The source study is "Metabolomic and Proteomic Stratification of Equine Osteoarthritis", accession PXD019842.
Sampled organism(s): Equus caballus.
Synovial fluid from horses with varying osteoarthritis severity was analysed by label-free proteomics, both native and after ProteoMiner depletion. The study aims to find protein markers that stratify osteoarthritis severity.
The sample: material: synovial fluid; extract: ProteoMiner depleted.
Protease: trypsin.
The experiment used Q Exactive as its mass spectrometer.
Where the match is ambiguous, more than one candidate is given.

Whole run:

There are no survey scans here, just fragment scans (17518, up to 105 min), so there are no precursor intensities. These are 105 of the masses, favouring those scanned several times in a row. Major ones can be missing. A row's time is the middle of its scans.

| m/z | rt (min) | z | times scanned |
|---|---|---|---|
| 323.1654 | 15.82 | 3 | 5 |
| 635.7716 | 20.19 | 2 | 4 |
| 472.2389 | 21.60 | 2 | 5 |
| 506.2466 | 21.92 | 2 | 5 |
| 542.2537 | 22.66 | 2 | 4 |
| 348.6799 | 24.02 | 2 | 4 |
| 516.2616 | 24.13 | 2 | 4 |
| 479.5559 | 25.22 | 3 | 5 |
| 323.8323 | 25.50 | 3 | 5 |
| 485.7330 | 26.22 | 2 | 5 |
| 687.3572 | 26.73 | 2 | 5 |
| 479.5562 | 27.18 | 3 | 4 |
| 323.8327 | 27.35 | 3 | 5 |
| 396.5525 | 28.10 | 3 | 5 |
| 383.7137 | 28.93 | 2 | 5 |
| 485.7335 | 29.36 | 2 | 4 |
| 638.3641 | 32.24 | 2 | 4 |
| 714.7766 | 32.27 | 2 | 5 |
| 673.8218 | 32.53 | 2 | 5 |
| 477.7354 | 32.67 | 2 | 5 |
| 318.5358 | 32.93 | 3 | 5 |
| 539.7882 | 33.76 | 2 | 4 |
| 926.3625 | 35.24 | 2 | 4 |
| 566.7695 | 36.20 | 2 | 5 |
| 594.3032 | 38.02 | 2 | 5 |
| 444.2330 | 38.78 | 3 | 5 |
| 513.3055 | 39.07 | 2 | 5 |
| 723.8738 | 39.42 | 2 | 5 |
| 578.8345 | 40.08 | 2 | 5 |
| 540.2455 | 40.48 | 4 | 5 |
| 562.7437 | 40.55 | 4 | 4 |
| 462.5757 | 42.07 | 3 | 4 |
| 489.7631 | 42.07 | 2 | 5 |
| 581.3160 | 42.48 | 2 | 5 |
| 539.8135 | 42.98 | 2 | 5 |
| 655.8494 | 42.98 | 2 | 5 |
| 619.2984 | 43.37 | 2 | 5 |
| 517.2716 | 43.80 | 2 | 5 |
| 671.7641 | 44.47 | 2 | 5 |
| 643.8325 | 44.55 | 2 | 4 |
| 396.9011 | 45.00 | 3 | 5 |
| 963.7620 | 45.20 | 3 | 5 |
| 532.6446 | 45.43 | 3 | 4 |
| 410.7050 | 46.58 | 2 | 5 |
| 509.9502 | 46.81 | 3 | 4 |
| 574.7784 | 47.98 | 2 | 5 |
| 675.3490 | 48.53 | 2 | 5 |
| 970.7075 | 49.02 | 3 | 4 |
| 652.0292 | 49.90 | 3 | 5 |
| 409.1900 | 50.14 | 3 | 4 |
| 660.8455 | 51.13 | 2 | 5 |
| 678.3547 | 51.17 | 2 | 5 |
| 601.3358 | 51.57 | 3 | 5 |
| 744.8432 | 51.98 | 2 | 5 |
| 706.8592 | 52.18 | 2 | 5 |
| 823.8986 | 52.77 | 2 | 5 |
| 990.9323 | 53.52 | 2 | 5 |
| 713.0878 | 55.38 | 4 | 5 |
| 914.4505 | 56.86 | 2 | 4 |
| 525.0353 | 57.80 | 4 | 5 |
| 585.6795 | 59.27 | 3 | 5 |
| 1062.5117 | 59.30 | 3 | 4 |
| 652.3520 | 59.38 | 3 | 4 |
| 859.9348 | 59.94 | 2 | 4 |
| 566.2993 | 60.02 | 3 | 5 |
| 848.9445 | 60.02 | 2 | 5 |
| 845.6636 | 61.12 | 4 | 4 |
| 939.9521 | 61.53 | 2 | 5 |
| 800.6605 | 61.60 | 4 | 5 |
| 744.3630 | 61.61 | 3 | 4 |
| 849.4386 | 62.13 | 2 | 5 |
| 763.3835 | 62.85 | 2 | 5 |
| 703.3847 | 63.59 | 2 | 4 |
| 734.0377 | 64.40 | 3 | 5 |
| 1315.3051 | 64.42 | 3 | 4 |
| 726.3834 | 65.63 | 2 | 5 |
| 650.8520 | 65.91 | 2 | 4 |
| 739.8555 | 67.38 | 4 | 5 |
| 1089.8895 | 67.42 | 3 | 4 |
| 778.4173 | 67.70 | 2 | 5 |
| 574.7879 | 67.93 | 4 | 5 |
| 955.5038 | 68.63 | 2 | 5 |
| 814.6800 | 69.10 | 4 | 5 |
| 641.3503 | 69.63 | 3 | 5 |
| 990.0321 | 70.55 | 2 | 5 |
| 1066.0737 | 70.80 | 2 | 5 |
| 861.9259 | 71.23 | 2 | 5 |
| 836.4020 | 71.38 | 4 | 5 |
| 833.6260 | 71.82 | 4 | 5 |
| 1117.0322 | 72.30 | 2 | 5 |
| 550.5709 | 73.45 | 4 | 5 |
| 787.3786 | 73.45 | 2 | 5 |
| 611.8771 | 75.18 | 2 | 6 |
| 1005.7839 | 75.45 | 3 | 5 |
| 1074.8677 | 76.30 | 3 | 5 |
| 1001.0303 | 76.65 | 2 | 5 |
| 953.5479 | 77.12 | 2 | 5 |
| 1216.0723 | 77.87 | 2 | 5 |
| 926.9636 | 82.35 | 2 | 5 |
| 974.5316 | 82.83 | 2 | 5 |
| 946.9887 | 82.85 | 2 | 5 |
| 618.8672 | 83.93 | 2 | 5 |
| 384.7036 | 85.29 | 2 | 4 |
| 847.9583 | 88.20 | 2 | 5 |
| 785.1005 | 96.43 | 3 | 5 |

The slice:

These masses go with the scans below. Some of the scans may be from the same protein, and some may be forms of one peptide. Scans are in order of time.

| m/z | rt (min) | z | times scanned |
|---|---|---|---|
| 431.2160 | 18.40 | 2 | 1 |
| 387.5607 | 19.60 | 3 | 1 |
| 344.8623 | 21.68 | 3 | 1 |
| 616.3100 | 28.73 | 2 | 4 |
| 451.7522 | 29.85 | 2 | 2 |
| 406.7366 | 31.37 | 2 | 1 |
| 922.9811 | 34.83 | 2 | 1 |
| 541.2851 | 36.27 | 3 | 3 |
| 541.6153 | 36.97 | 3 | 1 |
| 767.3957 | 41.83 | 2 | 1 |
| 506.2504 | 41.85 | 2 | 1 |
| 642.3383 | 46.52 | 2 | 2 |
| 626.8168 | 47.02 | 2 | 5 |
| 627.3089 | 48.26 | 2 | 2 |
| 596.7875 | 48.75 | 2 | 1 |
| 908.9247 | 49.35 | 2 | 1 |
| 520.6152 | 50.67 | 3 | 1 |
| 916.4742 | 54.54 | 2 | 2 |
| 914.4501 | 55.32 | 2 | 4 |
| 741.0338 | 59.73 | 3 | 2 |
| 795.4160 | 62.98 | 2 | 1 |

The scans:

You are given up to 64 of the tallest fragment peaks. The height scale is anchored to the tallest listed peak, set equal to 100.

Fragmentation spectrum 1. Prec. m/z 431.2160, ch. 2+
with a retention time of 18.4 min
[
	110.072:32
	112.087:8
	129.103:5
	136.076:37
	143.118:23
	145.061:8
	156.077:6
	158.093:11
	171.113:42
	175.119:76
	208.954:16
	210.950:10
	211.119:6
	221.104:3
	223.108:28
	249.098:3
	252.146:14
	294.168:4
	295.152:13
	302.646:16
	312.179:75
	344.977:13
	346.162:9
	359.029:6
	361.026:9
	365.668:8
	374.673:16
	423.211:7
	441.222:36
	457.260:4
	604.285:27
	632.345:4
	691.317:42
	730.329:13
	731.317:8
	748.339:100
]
Peaks accounted for:
  110.072 immonium H
  112.087 immonium R-NH3
  136.076 immonium Y
  143.118 a2
  145.061 int(GS)
  158.093 y1-NH3
  171.113 b2
  175.119 y1
  294.168 y2-H2O
  295.152 y2-NH3
  302.646 y4²⁺
  312.179 y2
  346.162 y5²⁺
  365.668 y6-H2O²⁺
  374.673 y6²⁺
  423.211 y3-H2O
  441.222 y3
  604.285 y4
  691.317 y5
  730.329 y6-H2O
  731.317 y6-NH3
  748.339 y6
Best candidate: LGSYEHR
Probability: 99%
Runners-up: -
From: Inter-alpha-trypsin inhibitor heavy chain 2 (ITIH2, F7DAF6)

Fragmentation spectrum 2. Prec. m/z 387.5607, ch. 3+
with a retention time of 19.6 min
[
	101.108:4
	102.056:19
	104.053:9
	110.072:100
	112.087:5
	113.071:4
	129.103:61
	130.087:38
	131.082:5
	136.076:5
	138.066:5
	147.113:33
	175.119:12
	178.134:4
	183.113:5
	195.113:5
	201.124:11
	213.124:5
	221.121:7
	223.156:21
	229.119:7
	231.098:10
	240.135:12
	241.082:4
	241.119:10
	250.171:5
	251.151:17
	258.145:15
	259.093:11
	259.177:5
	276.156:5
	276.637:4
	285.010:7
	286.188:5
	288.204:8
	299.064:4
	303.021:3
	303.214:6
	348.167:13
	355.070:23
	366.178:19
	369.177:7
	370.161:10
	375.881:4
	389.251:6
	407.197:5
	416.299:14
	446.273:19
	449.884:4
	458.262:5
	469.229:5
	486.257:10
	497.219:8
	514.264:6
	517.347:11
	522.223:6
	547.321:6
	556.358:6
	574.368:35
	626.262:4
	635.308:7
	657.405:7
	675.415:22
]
Peaks accounted for:
  101.108 a1
  102.056 immonium E
  112.087 immonium R-NH3
  129.103 y1-H2O
  130.087 y1-NH3
  147.113 y1
  240.135 b2-H2O
  241.119 b2-NH3
  250.171 y4-H2O²⁺
  258.145 b2
  259.177 y4²⁺
  286.188 y2-NH3
  303.214 y2
  369.177 b3-H2O
  370.161 b3-NH3
  416.299 y3
  458.262 a4
  469.229 b4-NH3
  486.257 b4
  517.347 y4
  556.358 y5-H2O
  574.368 y5
  657.405 y6-H2O
  675.415 y6
Best candidate: KEEVTGTLRK
Probability: 99%
Runners-up: -
From: Talin 1 (TLN1, A0A9L0T6A2)

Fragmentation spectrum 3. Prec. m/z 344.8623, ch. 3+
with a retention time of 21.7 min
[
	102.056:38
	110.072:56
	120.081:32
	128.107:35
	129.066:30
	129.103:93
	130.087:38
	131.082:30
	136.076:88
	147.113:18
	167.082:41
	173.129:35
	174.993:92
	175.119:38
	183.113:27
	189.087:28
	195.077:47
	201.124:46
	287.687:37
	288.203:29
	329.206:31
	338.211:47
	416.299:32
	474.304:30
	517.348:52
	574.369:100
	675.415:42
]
Compared with scan 2, this peptide measures about 128.10 Da lighter. The peaks in common include scan 2's y1, y3, y4, y5 and y6.
Peaks accounted for:
  102.056 a1
  129.103 y1-H2O
  130.087 y1-NH3
  147.113 y1
  287.687 y5²⁺
  329.206 y6-H2O²⁺
  338.211 y6²⁺
  416.299 y3
  517.348 y4
  574.369 y5
  675.415 y6
Best candidate: EEVTGTLRK
Probability: 99%
Runners-up: -
From: Talin 1 (TLN1, A0A9L0T6A2)

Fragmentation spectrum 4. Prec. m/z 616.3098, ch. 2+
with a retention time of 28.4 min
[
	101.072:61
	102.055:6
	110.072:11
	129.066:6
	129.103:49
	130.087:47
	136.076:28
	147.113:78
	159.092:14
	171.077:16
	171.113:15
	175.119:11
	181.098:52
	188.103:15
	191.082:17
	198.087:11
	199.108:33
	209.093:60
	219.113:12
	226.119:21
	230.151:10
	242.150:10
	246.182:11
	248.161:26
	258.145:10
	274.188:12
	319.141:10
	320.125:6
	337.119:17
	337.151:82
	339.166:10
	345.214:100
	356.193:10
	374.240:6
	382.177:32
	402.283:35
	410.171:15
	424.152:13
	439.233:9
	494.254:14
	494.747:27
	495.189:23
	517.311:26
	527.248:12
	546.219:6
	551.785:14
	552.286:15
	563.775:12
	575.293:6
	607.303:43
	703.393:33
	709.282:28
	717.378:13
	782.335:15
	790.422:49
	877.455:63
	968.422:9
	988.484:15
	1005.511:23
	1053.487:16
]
Peaks accounted for:
  101.072 immonium Q
  102.055 a1
  129.103 y1-H2O
  130.087 y1-NH3
  147.113 y1
  159.092 immonium W
  199.108 a2
  209.093 b2-H2O
  226.119 int(PQ)
  246.182 y2
  337.151 b3-H2O
  402.283 y3
  439.233 y7²⁺
  494.254 y8-H2O²⁺
  494.747 y8-NH3²⁺
  517.311 y4
  551.785 y9²⁺
  552.286 y9²⁺ M+1
  607.303 precursor-H2O²⁺
  703.393 y5
  790.422 y6
  877.455 y7
  968.422 b8-H2O
  988.484 y8-NH3
  1005.511 y8
Best candidate: EPQSSWDRVK
Probability: 99%
Runners-up: -
From: Apolipoprotein A-I (APOA1, A0A9L0RR06)

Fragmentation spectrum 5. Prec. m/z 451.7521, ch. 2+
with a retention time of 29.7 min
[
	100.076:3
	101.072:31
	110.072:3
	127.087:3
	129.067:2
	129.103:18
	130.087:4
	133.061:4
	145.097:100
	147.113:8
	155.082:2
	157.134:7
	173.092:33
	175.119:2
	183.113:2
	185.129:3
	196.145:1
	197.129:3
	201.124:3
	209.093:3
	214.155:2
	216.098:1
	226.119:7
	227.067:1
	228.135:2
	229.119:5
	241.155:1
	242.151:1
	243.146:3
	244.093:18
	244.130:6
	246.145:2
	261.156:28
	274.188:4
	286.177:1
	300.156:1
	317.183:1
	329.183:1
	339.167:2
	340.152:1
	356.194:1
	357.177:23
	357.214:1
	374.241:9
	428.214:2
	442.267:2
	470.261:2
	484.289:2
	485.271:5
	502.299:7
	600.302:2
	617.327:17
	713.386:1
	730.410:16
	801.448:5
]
Peaks accounted for:
  101.072 immonium Q
  129.103 y1-H2O
  130.087 y1-NH3
  145.097 a2
  147.113 y1
  155.082 b2-H2O
  157.134 int(AL-CO)
  173.092 b2
  185.129 int(AL)
  201.124 int(LD-CO)
  214.155 int(QI-CO)
  216.098 int(DQ-CO)
  228.135 int(IN)
  229.119 int(LD)
  242.151 int(QI)
  243.146 y2-H2O
  244.093 int(DQ)
  244.130 y2-NH3
  261.156 y2
  286.177 b3
  300.156 int(ALD)
  356.194 int(QIN)
  357.177 int(LDQ)
  357.214 y3-NH3
  374.241 y3
  428.214 int(ALDQ)
  470.261 int(LDQI)
  484.289 y4-H2O
  485.271 y4-NH3
  502.299 y4
  600.302 y5-NH3
  617.327 y5
  713.386 y6-NH3
  730.410 y6
  801.448 y7
Best candidate: TALDQINK
Probability: 99%
Runners-up: -
From: Histidine-rich glycoprotein (hrg, A0A915VF08)

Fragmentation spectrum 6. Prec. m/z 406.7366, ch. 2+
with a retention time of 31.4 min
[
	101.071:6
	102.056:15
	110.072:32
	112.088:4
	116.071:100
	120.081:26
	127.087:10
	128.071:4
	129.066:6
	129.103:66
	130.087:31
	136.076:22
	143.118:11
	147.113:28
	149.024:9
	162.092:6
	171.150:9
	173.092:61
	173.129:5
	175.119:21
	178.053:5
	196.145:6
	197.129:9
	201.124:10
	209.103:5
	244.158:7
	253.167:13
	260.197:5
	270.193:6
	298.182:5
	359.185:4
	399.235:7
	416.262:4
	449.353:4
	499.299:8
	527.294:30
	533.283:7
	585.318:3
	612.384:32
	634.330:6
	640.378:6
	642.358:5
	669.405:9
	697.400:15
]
Peaks accounted for:
  101.071 immonium Q
  102.056 immonium E
  112.088 immonium R-NH3
  116.071 y1
  173.092 y2
  253.167 b2-NH3
  270.193 b2
  399.235 b3
  499.299 a4
  527.294 b4
  612.384 a5
  640.378 b5
  669.405 a6
  697.400 b6
Best candidate: LREQLGP
Probability: 95%
Runners-up: -
From: Apolipoprotein A-I (APOA1, A0A9L0RR06)

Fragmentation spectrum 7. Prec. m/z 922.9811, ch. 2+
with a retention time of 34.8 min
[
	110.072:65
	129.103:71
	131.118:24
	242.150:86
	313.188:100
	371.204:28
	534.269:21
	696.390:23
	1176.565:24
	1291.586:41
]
Peaks accounted for:
  110.072 immonium H
  129.103 y1-H2O
  242.150 b2
  313.188 b3
  371.204 y3
  534.269 y4
  1176.565 y12
  1291.586 y13
Best candidate: LQALKDGGGASLAEYHSK
Probability: 90%
Runners-up: -
From: Apolipoprotein A-I (APOA1, A0A9L0RR06)

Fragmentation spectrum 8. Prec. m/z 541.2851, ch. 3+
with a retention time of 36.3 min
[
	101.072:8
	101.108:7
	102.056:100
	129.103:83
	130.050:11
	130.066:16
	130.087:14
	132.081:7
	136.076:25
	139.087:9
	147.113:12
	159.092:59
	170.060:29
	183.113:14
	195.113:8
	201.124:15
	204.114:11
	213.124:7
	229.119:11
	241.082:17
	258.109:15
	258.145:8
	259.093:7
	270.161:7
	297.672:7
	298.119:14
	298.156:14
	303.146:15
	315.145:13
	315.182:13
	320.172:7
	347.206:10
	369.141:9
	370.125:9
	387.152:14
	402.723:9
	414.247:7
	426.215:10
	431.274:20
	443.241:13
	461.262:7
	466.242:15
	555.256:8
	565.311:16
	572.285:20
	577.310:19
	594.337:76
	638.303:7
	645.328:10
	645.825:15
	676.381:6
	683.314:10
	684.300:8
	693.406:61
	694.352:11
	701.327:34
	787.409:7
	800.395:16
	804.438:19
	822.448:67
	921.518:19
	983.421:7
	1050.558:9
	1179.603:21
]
Peaks accounted for:
  101.072 immonium Q
  101.108 a1
  102.056 immonium E
  129.103 y1-H2O
  130.087 y1-NH3
  136.076 immonium Y
  147.113 y1
  159.092 immonium W
  201.124 int(EV-CO)
  229.119 int(EV)
  241.082 int(EE-H2O)
  258.109 int(QE)
  258.145 y2-NH3
  259.093 int(EE)
  297.672 y4²⁺
  298.156 b2-NH3
  315.145 int(WQ)
  315.182 b2
  320.172 int(YR)
  347.206 y5²⁺
  369.141 int(QEE-H2O)
  387.152 int(QEE)
  402.723 y6-H2O²⁺
  414.247 y3-NH3
  426.215 b3-NH3
  431.274 y3
  443.241 b3
  461.262 y7²⁺
  555.256 b4-NH3
  572.285 b4
  577.310 y4-NH3
  594.337 y4
  645.328 y10-H2O²⁺
  645.825 y10-NH3²⁺
  676.381 y5-NH3
  683.314 b5-H2O
  684.300 b5-NH3
  693.406 y5
  701.327 b5
  800.395 b6
  804.438 y6-H2O
  822.448 y6
  921.518 y7
  1050.558 y8
  1179.603 y9
Best candidate: KWQEEVEVYRQK
Probability: 99%
Runners-up: -
From: Apolipoprotein A-I (APOA1, A0A9L0RR06)

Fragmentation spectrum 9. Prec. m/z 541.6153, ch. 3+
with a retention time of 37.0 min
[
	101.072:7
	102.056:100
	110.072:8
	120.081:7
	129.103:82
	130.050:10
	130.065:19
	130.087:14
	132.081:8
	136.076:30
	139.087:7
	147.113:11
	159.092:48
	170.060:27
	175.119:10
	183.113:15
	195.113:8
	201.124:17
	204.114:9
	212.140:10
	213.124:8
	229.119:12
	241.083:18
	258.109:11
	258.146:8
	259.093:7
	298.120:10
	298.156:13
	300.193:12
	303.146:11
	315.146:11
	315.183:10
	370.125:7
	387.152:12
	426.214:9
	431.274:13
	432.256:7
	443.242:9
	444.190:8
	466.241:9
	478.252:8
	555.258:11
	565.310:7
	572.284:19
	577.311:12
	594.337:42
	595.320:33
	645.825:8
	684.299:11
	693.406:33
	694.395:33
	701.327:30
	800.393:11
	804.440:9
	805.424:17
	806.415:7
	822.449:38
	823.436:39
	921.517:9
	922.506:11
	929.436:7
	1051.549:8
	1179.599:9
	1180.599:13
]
Peaks accounted for:
  101.072 immonium Q
  102.056 immonium E
  129.103 y1-H2O
  130.087 y1-NH3
  136.076 immonium Y
  147.113 y1
  159.092 immonium W
  201.124 int(EV-CO)
  229.119 int(EV)
  241.083 int(EE-H2O)
  258.109 int(QE)
  258.146 y2-NH3
  259.093 int(EE)
  298.156 b2-NH3
  315.146 int(WQ)
  315.183 b2
  387.152 int(QEE)
  426.214 b3-NH3
  431.274 y3
  443.242 b3
  444.190 int(WQE)
  555.258 b4-NH3
  572.284 b4
  577.311 y4-NH3
  594.337 y4
  645.825 y10-NH3²⁺
  684.299 b5-NH3
  693.406 y5
  701.327 b5
  800.393 b6
  804.440 y6-H2O
  805.424 y6-NH3
  822.449 y6
  921.517 y7
  929.436 b7
  1179.599 y9
  1180.599 y9 M+1
Best candidate: KWQEEVEVYRQK isolated at M+1
Probability: 85%
Runners-up: -
From: Apolipoprotein A-I (APOA1, A0A9L0RR06)

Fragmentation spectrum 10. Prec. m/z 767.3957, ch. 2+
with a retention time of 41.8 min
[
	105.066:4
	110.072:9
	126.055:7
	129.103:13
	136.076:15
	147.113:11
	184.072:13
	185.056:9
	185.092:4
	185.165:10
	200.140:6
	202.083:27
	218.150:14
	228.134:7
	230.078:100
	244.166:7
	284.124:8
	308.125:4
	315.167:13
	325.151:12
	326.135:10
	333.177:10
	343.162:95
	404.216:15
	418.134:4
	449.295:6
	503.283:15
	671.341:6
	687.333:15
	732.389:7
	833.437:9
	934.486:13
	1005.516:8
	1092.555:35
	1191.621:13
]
Peaks accounted for:
  129.103 y1-H2O
  147.113 y1
  200.140 y2-H2O
  202.083 a2
  218.150 y2
  228.134 int(QV)
  230.078 b2
  315.167 a3
  325.151 b3-H2O
  326.135 b3-NH3
  333.177 y3
  343.162 b3
  404.216 y4
  503.283 y5
  732.389 y7
  833.437 y8
  934.486 y9
  1005.516 y10
  1092.555 y11
  1191.621 y12
Best candidate: NDLVSATTTQVADAK
Probability: 99%
Runners-up: -
From: Inter-alpha-trypsin inhibitor heavy chain 2 (ITIH2, F7DAF6)

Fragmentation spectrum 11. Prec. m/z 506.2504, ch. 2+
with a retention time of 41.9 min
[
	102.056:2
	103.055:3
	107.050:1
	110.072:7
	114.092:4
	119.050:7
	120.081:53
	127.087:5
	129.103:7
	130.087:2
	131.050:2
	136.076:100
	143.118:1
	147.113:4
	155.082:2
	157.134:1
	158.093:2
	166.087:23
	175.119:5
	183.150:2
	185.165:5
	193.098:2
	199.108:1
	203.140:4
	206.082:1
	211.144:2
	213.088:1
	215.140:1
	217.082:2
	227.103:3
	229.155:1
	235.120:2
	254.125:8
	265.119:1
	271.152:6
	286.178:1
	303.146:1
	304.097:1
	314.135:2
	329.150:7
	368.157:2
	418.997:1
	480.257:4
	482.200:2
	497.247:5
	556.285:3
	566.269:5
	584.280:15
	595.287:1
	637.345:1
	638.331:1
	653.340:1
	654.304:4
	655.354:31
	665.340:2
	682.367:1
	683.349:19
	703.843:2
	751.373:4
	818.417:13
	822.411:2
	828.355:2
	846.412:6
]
Peaks accounted for:
  102.056 immonium E
  120.081 immonium F
  136.076 immonium Y
  166.087 y1
  199.108 int(PE-CO)
  217.082 int(ES)
  227.103 int(PE)
  254.125 b2-NH3
  271.152 b2
  314.135 int(PES)
  329.150 y2
  497.247 b4
  556.285 a5
  566.269 b5-H2O
  584.280 b5
  655.354 a6
  665.340 b6-H2O
  683.349 b6
  818.417 a7
  846.412 b7
Best candidate: NRPESVYF
Probability: 98%
Runners-up: -
From: SMB domain-containing protein (F6VTD3)

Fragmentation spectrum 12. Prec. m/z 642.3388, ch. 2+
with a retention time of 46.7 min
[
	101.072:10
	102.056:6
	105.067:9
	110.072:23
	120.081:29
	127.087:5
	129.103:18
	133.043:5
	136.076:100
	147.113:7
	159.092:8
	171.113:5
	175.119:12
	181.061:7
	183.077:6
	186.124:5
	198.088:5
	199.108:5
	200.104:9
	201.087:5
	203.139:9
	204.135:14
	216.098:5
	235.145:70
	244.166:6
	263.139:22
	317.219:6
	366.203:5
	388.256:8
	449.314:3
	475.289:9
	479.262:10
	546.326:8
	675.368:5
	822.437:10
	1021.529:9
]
Peaks accounted for:
  101.072 immonium Q
  102.056 immonium E
  120.081 immonium F
  129.103 y1-H2O
  136.076 immonium Y
  147.113 y1
  171.113 int(VA)
  183.077 int(EA-H2O)
  186.124 y2-H2O
  200.104 int(AQ)
  201.087 int(EA)
  204.135 y2
  235.145 a2
  263.139 b2
  317.219 y3
  388.256 y4
  475.289 y5
  546.326 y6
  675.368 y7
  822.437 y8
  1021.529 y10
Best candidate: YVAQFEASALGK
Probability: 99%
Runners-up: -
From: Apolipoprotein A-I (APOA1, A0A9L0RR06)

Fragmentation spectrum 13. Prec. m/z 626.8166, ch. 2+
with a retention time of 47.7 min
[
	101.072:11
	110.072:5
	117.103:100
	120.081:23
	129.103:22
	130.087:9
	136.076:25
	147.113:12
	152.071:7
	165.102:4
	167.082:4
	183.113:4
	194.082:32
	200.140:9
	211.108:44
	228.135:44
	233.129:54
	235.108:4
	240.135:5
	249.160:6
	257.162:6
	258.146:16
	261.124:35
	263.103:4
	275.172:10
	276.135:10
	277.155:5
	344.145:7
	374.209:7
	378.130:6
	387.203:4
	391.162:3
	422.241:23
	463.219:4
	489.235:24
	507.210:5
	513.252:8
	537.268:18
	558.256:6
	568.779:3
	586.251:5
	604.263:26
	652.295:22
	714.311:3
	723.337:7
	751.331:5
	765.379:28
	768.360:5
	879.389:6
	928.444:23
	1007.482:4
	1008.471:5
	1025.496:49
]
Peaks accounted for:
  101.072 immonium Q
  120.081 immonium F
  129.103 y1-H2O
  130.087 y1-NH3
  136.076 immonium Y
  147.113 y1
  200.140 a2
  211.108 b2-NH3
  228.135 b2
  233.129 int(PY-CO)
  235.108 int(DF-CO)
  249.160 int(YL-CO)
  257.162 y2-H2O
  258.146 y2-NH3
  261.124 int(PY)
  263.103 int(DF)
  275.172 y2
  276.135 int(FQ)
  277.155 int(YL)
  344.145 int(LDD)
  374.209 int(PYL)
  378.130 int(DDF)
  391.162 int(DFQ)
  422.241 y3
  489.235 int(PYLD)
  507.210 int(YLDD)
  513.252 y8²⁺
  537.268 y4
  604.263 int(PYLDD)
  652.295 y5
  751.331 int(PYLDDF)
  765.379 y6
  928.444 y7
  1007.482 y8-H2O
  1008.471 y8-NH3
  1025.496 y8
Best candidate: VQPYLDDFQK
Probability: 99%
Runners-up: -
From: Apolipoprotein A-I (APOA1, A0A9L0RR06)

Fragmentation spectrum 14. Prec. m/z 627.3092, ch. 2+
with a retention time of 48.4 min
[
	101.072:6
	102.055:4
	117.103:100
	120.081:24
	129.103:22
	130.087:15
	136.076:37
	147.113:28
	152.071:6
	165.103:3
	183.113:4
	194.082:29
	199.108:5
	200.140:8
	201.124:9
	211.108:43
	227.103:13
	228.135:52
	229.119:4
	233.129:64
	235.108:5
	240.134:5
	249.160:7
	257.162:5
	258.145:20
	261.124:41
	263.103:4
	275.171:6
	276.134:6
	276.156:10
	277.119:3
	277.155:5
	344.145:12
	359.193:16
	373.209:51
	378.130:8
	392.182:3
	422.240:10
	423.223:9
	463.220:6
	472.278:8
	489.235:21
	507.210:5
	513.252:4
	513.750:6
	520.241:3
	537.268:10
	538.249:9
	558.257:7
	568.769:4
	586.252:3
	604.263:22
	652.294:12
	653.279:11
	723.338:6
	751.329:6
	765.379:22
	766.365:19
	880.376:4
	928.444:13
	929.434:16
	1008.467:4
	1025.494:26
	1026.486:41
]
Peaks accounted for:
  101.072 immonium Q
  120.081 immonium F
  129.103 y1-H2O
  130.087 y1-NH3
  136.076 immonium Y
  147.113 y1
  201.124 a2
  211.108 b2-H2O
  229.119 b2
  257.162 y2-H2O
  258.145 y2-NH3
  275.171 y2
  344.145 int(LDD)
  378.130 int(DDF)
  392.182 int(YLD)
  422.240 y3
  489.235 b4
  507.210 int(YLDD)
  513.252 y8²⁺
  520.241 y4-NH3
  537.268 y4
  568.769 y9-H2O²⁺
  604.263 int(PYLDD)
  652.294 y5
  751.329 int(PYLDDF)
  765.379 y6
  928.444 y7
  1008.467 y8-NH3
  1025.494 y8
Best candidate: VQ[Deamidated]PYLDDFQK
Probability: 20%
Runners-up: VQPYLDDFQ[Deamidated]K (confidence 5%)
From: Apolipoprotein A-I (APOA1, A0A9L0RR06), if the peptide is right

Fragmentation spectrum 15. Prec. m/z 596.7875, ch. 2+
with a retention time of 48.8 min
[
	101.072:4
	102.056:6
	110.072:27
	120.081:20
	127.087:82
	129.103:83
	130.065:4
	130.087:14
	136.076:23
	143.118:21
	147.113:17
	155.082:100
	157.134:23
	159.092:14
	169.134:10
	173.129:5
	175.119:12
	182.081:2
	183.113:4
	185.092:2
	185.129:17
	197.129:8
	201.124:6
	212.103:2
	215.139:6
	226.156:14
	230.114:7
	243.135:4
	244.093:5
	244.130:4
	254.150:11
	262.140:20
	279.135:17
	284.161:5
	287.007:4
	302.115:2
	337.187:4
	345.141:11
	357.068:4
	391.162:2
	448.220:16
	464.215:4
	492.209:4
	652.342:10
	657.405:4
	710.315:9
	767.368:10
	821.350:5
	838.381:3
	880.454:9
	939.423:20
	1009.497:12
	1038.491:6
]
Peaks accounted for:
  101.072 immonium Q
  120.081 immonium F
  127.087 a2
  129.103 y1-H2O
  130.087 y1-NH3
  147.113 y1
  155.082 b2
  159.092 immonium W
  169.134 int(PV-CO)
  173.129 int(VT-CO)
  183.113 int(VT-H2O)
  197.129 int(PV)
  201.124 int(VT)
  212.103 int(TQ-H2O)
  226.156 a3
  230.114 int(TQ)
  244.093 int(QD)
  244.130 y2-H2O
  254.150 b3
  262.140 y2
  302.115 int(WD)
  337.187 b4-H2O
  345.141 int(TQD)
  391.162 int(QDF)
  448.220 y3
  492.209 int(TQDF)
  710.315 y5
  821.350 y6-NH3
  838.381 y6
  939.423 y7
  1038.491 y8
Best candidate: GPVTQDFWDK
Probability: 99%
Runners-up: -
From: Apolipoprotein A-I (APOA1, A0A9L0RR06)

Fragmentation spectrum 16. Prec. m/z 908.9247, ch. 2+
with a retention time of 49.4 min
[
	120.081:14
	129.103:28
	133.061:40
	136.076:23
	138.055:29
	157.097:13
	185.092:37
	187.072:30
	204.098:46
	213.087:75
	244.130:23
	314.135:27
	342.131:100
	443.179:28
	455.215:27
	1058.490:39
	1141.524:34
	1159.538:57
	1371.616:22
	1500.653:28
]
Peaks accounted for:
  133.061 y1
  136.076 immonium Y
  157.097 a2
  185.092 b2
  187.072 y2-NH3
  204.098 y2
  213.087 int(PD)
  314.135 int(TPD)
  342.131 int(PDE)
  443.179 int(TPDE)
  455.215 int(PDEL)
  1058.490 b9
  1141.524 b10-H2O
  1159.538 b10
  1371.616 b12
  1500.653 b13
Best candidate: SPDDPNRYITPDELAN
Probability: 90%
Runners-up: -
From: phosphopyruvate hydratase (ENO1, A0A3Q2IEM4)

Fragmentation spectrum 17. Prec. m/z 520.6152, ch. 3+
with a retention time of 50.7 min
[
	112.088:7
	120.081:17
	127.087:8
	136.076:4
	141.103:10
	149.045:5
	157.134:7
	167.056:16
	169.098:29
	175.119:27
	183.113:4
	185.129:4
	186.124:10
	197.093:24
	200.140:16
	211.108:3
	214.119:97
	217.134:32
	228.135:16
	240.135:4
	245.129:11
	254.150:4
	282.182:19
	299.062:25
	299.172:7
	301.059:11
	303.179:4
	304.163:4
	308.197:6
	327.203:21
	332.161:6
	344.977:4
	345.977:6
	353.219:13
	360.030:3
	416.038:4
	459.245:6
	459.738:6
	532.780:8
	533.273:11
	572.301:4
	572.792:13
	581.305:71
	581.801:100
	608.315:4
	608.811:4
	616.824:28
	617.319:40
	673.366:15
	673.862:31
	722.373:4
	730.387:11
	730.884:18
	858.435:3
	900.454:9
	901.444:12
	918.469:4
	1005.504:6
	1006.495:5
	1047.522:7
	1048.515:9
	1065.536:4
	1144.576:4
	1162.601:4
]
Peaks accounted for:
  112.088 immonium R-NH3
  120.081 immonium F
  141.103 int(AP-CO)
  157.134 int(LA-CO)
  169.098 int(AP)
  175.119 y1
  185.129 int(LA)
  186.124 a2
  197.093 b2-NH3
  200.140 int(NL-CO)
  214.119 b2
  217.134 int(PF-CO)
  228.135 int(NL)
  245.129 int(PF)
  282.182 int(LAP)
  299.172 int(NLA)
  304.163 y2
  327.203 b3
  332.161 int(PFS)
  459.738 y7²⁺
  533.273 y8²⁺
  572.792 y9-H2O²⁺
  581.801 y9²⁺
  608.315 y10-H2O²⁺
  608.811 y10-NH3²⁺
  617.319 y10²⁺
  673.862 y11²⁺
  722.373 y12-NH3²⁺
  730.884 y12²⁺
  858.435 b8
  900.454 y7-H2O
  901.444 y7-NH3
  918.469 y7
  1047.522 y8-H2O
  1048.515 y8-NH3
  1065.536 y8
  1144.576 y9-H2O
  1162.601 y9
Best candidate: VNLAPFSEELRQ[Deamidated]R
Probability: 95%
Runners-up: -
From: Apolipoprotein A-I (APOA1, A0A9L0RR06)

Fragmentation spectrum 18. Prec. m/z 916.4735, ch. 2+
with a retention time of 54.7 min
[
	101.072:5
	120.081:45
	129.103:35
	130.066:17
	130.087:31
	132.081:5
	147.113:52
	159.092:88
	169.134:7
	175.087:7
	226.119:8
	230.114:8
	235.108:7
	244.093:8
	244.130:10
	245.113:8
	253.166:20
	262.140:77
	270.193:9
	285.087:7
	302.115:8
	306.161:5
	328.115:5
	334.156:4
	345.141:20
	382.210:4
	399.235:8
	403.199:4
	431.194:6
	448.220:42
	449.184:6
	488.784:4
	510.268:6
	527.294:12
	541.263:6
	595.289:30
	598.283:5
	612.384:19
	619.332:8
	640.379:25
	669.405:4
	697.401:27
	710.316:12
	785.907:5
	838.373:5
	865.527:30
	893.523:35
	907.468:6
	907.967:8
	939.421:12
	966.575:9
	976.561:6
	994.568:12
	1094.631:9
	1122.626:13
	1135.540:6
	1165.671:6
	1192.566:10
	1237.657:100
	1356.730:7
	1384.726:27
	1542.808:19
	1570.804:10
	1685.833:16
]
Relative to scan 15, this peptide measures about 639.37 Da heavier. The peaks in common include that scan's y1, y2, y3, y5, y6 and y7. Moved by the same mass: scan 15's b3 to 893.523 (b8 here).
Peaks accounted for:
  101.072 immonium Q
  120.081 immonium F
  129.103 y1-H2O
  130.087 y1-NH3
  147.113 y1
  159.092 immonium W
  230.114 int(TQ)
  244.093 int(QD)
  244.130 y2-H2O
  245.113 y2-NH3
  253.166 b2-NH3
  262.140 y2
  270.193 b2
  302.115 int(WD)
  306.161 int(FW-CO)
  334.156 int(FW)
  345.141 int(TQD)
  382.210 b3-NH3
  399.235 b3
  431.194 y3-NH3
  448.220 y3
  449.184 int(DFW)
  488.784 b9-H2O²⁺
  510.268 b4-NH3
  527.294 b4
  541.263 int(PVTQD)
  595.289 y4
  612.384 a5
  619.332 b11²⁺
  640.379 b5
  669.405 a6
  697.401 b6
  710.316 y5
  785.907 b13²⁺
  838.373 y6
  865.527 a8
  893.523 b8
  907.468 precursor-H2O²⁺
  907.967 precursor-NH3²⁺
  939.421 y7
  966.575 a9
  976.561 b9-H2O
  994.568 b9
  1094.631 a10
  1122.626 b10
  1135.540 y9
  1192.566 y10
  1237.657 b11
  1356.730 a12
  1384.726 b12
  1542.808 a13
  1570.804 b13
  1685.833 b14
Best candidate: LREQLGPVTQDFWDK
Probability: 99%
Runners-up: -
From: Apolipoprotein A-I (APOA1, A0A9L0RR06)

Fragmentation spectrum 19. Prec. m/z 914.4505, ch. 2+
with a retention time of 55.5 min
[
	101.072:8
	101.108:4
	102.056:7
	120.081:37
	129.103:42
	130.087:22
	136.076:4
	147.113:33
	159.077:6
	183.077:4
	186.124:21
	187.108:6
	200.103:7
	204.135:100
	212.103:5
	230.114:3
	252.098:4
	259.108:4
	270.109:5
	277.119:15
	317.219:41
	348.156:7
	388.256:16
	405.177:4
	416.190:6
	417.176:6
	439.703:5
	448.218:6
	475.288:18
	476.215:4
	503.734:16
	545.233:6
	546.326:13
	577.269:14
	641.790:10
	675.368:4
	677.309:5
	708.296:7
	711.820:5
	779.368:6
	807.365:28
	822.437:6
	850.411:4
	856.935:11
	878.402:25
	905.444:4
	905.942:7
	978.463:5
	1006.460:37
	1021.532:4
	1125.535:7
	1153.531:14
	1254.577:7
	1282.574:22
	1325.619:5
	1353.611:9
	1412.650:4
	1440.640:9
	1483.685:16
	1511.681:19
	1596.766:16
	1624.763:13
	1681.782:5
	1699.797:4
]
Relative to scan 12, this peptide measures about 544.22 Da heavier. The peaks in common include that scan's y2, y3, y4, y5, y6, y7, y8 and y10. Moved by the same mass: scan 12's b2 to 807.365 (b7 here).
Peaks accounted for:
  101.072 immonium Q
  101.108 immonium K
  102.056 immonium E
  120.081 immonium F
  129.103 y1-H2O
  130.087 y1-NH3
  136.076 immonium Y
  147.113 y1
  159.077 int(AS)
  186.124 y2-H2O
  187.108 y2-NH3
  200.103 int(AQ)
  204.135 y2
  212.103 int(ASA-H2O)
  230.114 int(ASA)
  259.108 int(FE-H2O)
  277.119 int(FE)
  317.219 y3
  348.156 int(FEA)
  388.256 y4
  405.177 int(QFE)
  416.190 b4
  439.703 b8²⁺
  475.288 y5
  476.215 int(AQFE)
  503.734 b9²⁺
  545.233 b5
  546.326 y6
  577.269 b10²⁺
  641.790 b11²⁺
  675.368 y7
  677.309 b12²⁺
  708.296 b6
  711.820 b13-H2O²⁺
  779.368 a7
  807.365 b7
  822.437 y8
  850.411 a8
  856.935 y16²⁺
  878.402 b8
  905.444 precursor-H2O²⁺
  905.942 precursor-NH3²⁺
  978.463 a9
  1006.460 b9
  1021.532 y10
  1125.535 a10
  1153.531 b10
  1254.577 a11
  1282.574 b11
  1325.619 a12
  1353.611 b12
  1412.650 a13
  1440.640 b13
  1483.685 a14
  1511.681 b14
  1596.766 a15
  1624.763 b15
  1681.782 b16
Best candidate: DSGREYVAQFEASALGK
Probability: 99%
Runners-up: -
From: Apolipoprotein A-I (APOA1, A0A9L0RR06)

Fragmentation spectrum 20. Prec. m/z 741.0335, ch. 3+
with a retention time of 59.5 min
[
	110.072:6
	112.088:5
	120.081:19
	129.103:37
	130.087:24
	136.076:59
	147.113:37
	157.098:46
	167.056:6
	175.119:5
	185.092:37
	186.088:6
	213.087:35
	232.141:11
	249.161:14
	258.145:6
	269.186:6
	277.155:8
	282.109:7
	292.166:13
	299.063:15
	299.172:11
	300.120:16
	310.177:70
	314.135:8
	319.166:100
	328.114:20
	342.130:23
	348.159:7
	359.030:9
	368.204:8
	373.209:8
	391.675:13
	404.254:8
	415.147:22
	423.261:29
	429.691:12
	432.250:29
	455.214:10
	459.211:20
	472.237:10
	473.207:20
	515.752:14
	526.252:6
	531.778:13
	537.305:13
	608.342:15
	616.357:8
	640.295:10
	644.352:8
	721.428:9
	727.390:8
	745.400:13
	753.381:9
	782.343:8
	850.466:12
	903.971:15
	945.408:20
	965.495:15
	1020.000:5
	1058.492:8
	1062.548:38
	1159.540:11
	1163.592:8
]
Relative to scan 16, this peptide measures about 404.24 Da heavier. Recurring here: that scan's b2, b9 and b10. Shifted by that mass: that scan's y1 to 537.305 (y4 here), y2 to 608.342 (y5 here).
Peaks accounted for:
  112.088 immonium R-NH3
  129.103 y1-H2O
  130.087 y1-NH3
  136.076 immonium Y
  147.113 y1
  157.098 a2
  185.092 b2
  186.088 int(AN)
  213.087 int(PD)
  249.161 int(YI-CO)
  277.155 int(YI)
  282.109 b3-H2O
  292.166 y2-H2O
  299.172 int(LAN)
  300.120 b3
  310.177 y2
  314.135 int(TPD)
  328.114 int(PDD)
  342.130 int(PDE)
  368.204 int(PNR)
  391.675 b7²⁺
  415.147 b4
  423.261 y3
  455.214 int(PDEL)
  473.207 b8²⁺
  526.252 int(PDELA)
  531.778 y9²⁺
  537.305 y4
  608.342 y5
  640.295 int(PDELAN)
  644.352 int(PNRYI)
  721.428 y6
  745.400 int(PNRYIT)
  782.343 b7
  850.466 y7
  903.971 y15²⁺
  945.408 b8
  965.495 y8
  1058.492 b9
  1062.548 y9
  1159.540 b10
  1163.592 y10
Best candidate: SPDDPNRYITPDELANLYK
Probability: 99%
Runners-up: -
From: phosphopyruvate hydratase (ENO1, A0A3Q2IEM4)

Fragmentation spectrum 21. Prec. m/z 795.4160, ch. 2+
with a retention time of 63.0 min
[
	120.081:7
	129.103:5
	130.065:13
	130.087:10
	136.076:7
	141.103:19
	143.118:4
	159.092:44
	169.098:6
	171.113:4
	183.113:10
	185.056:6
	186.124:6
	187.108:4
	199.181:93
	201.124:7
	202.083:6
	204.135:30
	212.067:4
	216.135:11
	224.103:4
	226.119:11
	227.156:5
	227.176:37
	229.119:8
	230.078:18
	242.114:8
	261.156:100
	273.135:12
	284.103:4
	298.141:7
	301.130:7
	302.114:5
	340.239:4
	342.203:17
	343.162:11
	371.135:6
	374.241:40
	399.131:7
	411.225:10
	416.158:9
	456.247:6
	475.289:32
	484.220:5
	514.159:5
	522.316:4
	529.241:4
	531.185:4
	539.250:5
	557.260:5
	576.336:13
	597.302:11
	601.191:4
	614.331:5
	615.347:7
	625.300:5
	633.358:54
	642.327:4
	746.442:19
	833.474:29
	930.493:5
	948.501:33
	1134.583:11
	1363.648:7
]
Peaks accounted for: none made
Best candidate: not identified

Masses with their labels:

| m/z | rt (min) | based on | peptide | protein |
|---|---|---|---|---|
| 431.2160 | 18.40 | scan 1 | LGSYEHR | ITIH2 |
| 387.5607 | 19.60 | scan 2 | KEEVTGTLRK | TLN1 |
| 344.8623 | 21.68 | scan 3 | EEVTGTLRK | TLN1 |
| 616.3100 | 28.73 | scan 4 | EPQSSWDRVK | APOA1 |
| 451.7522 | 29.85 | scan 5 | TALDQINK | hrg |
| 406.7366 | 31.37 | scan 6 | LREQLGP | APOA1 |
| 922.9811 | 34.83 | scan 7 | LQALKDGGGASLAEYHSK | APOA1 |
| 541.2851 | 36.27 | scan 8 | KWQEEVEVYRQK | APOA1 |
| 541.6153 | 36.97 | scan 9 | KWQEEVEVYRQK isolated at M+1 | APOA1 |
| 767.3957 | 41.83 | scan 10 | NDLVSATTTQVADAK | ITIH2 |
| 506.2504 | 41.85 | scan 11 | NRPESVYF | SMB domain-containing protein (F6VTD3) |
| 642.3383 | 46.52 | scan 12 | YVAQFEASALGK | APOA1 |
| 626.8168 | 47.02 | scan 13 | VQPYLDDFQK | APOA1 |
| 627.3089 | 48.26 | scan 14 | VQ[Deamidated]PYLDDFQK (only a guess) | APOA1, if the peptide is right |
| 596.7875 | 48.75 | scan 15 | GPVTQDFWDK | APOA1 |
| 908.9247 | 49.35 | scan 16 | SPDDPNRYITPDELAN | ENO1 |
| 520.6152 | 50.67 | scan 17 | VNLAPFSEELRQ[Deamidated]R | APOA1 |
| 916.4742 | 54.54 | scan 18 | LREQLGPVTQDFWDK | APOA1 |
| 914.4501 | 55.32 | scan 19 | DSGREYVAQFEASALGK | APOA1 |
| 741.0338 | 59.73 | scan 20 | SPDDPNRYITPDELANLYK | ENO1 |
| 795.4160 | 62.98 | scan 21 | unknown | - |

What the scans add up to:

- Scans 1 and 10: 2 peptides of Inter-alpha-trypsin inhibitor heavy chain 2 (ITIH2, F7DAF6). These scans cover residues 191-197 and 360-374 of its 946 residues.
- Scans 2 and 3: 2 peptides of Talin 1 (TLN1, A0A9L0T6A2). These scans cover residues 138-147 of its 2644 residues.
- Scans 4, 6, 7, 8, 9, 12, 13, 15, 17, 18 and 19: 10 peptides of Apolipoprotein A-I (APOA1, A0A9L0RR06). These scans cover residues 26-35, 47-63, 83-97, 120-141, 169-181 and 186-203 of its 251 residues. Scan 14 may belong here too.
- Scans 16 and 20: 2 peptides of phosphopyruvate hydratase (ENO1, A0A3Q2IEM4). These scans cover residues 386-404 of its 557 residues.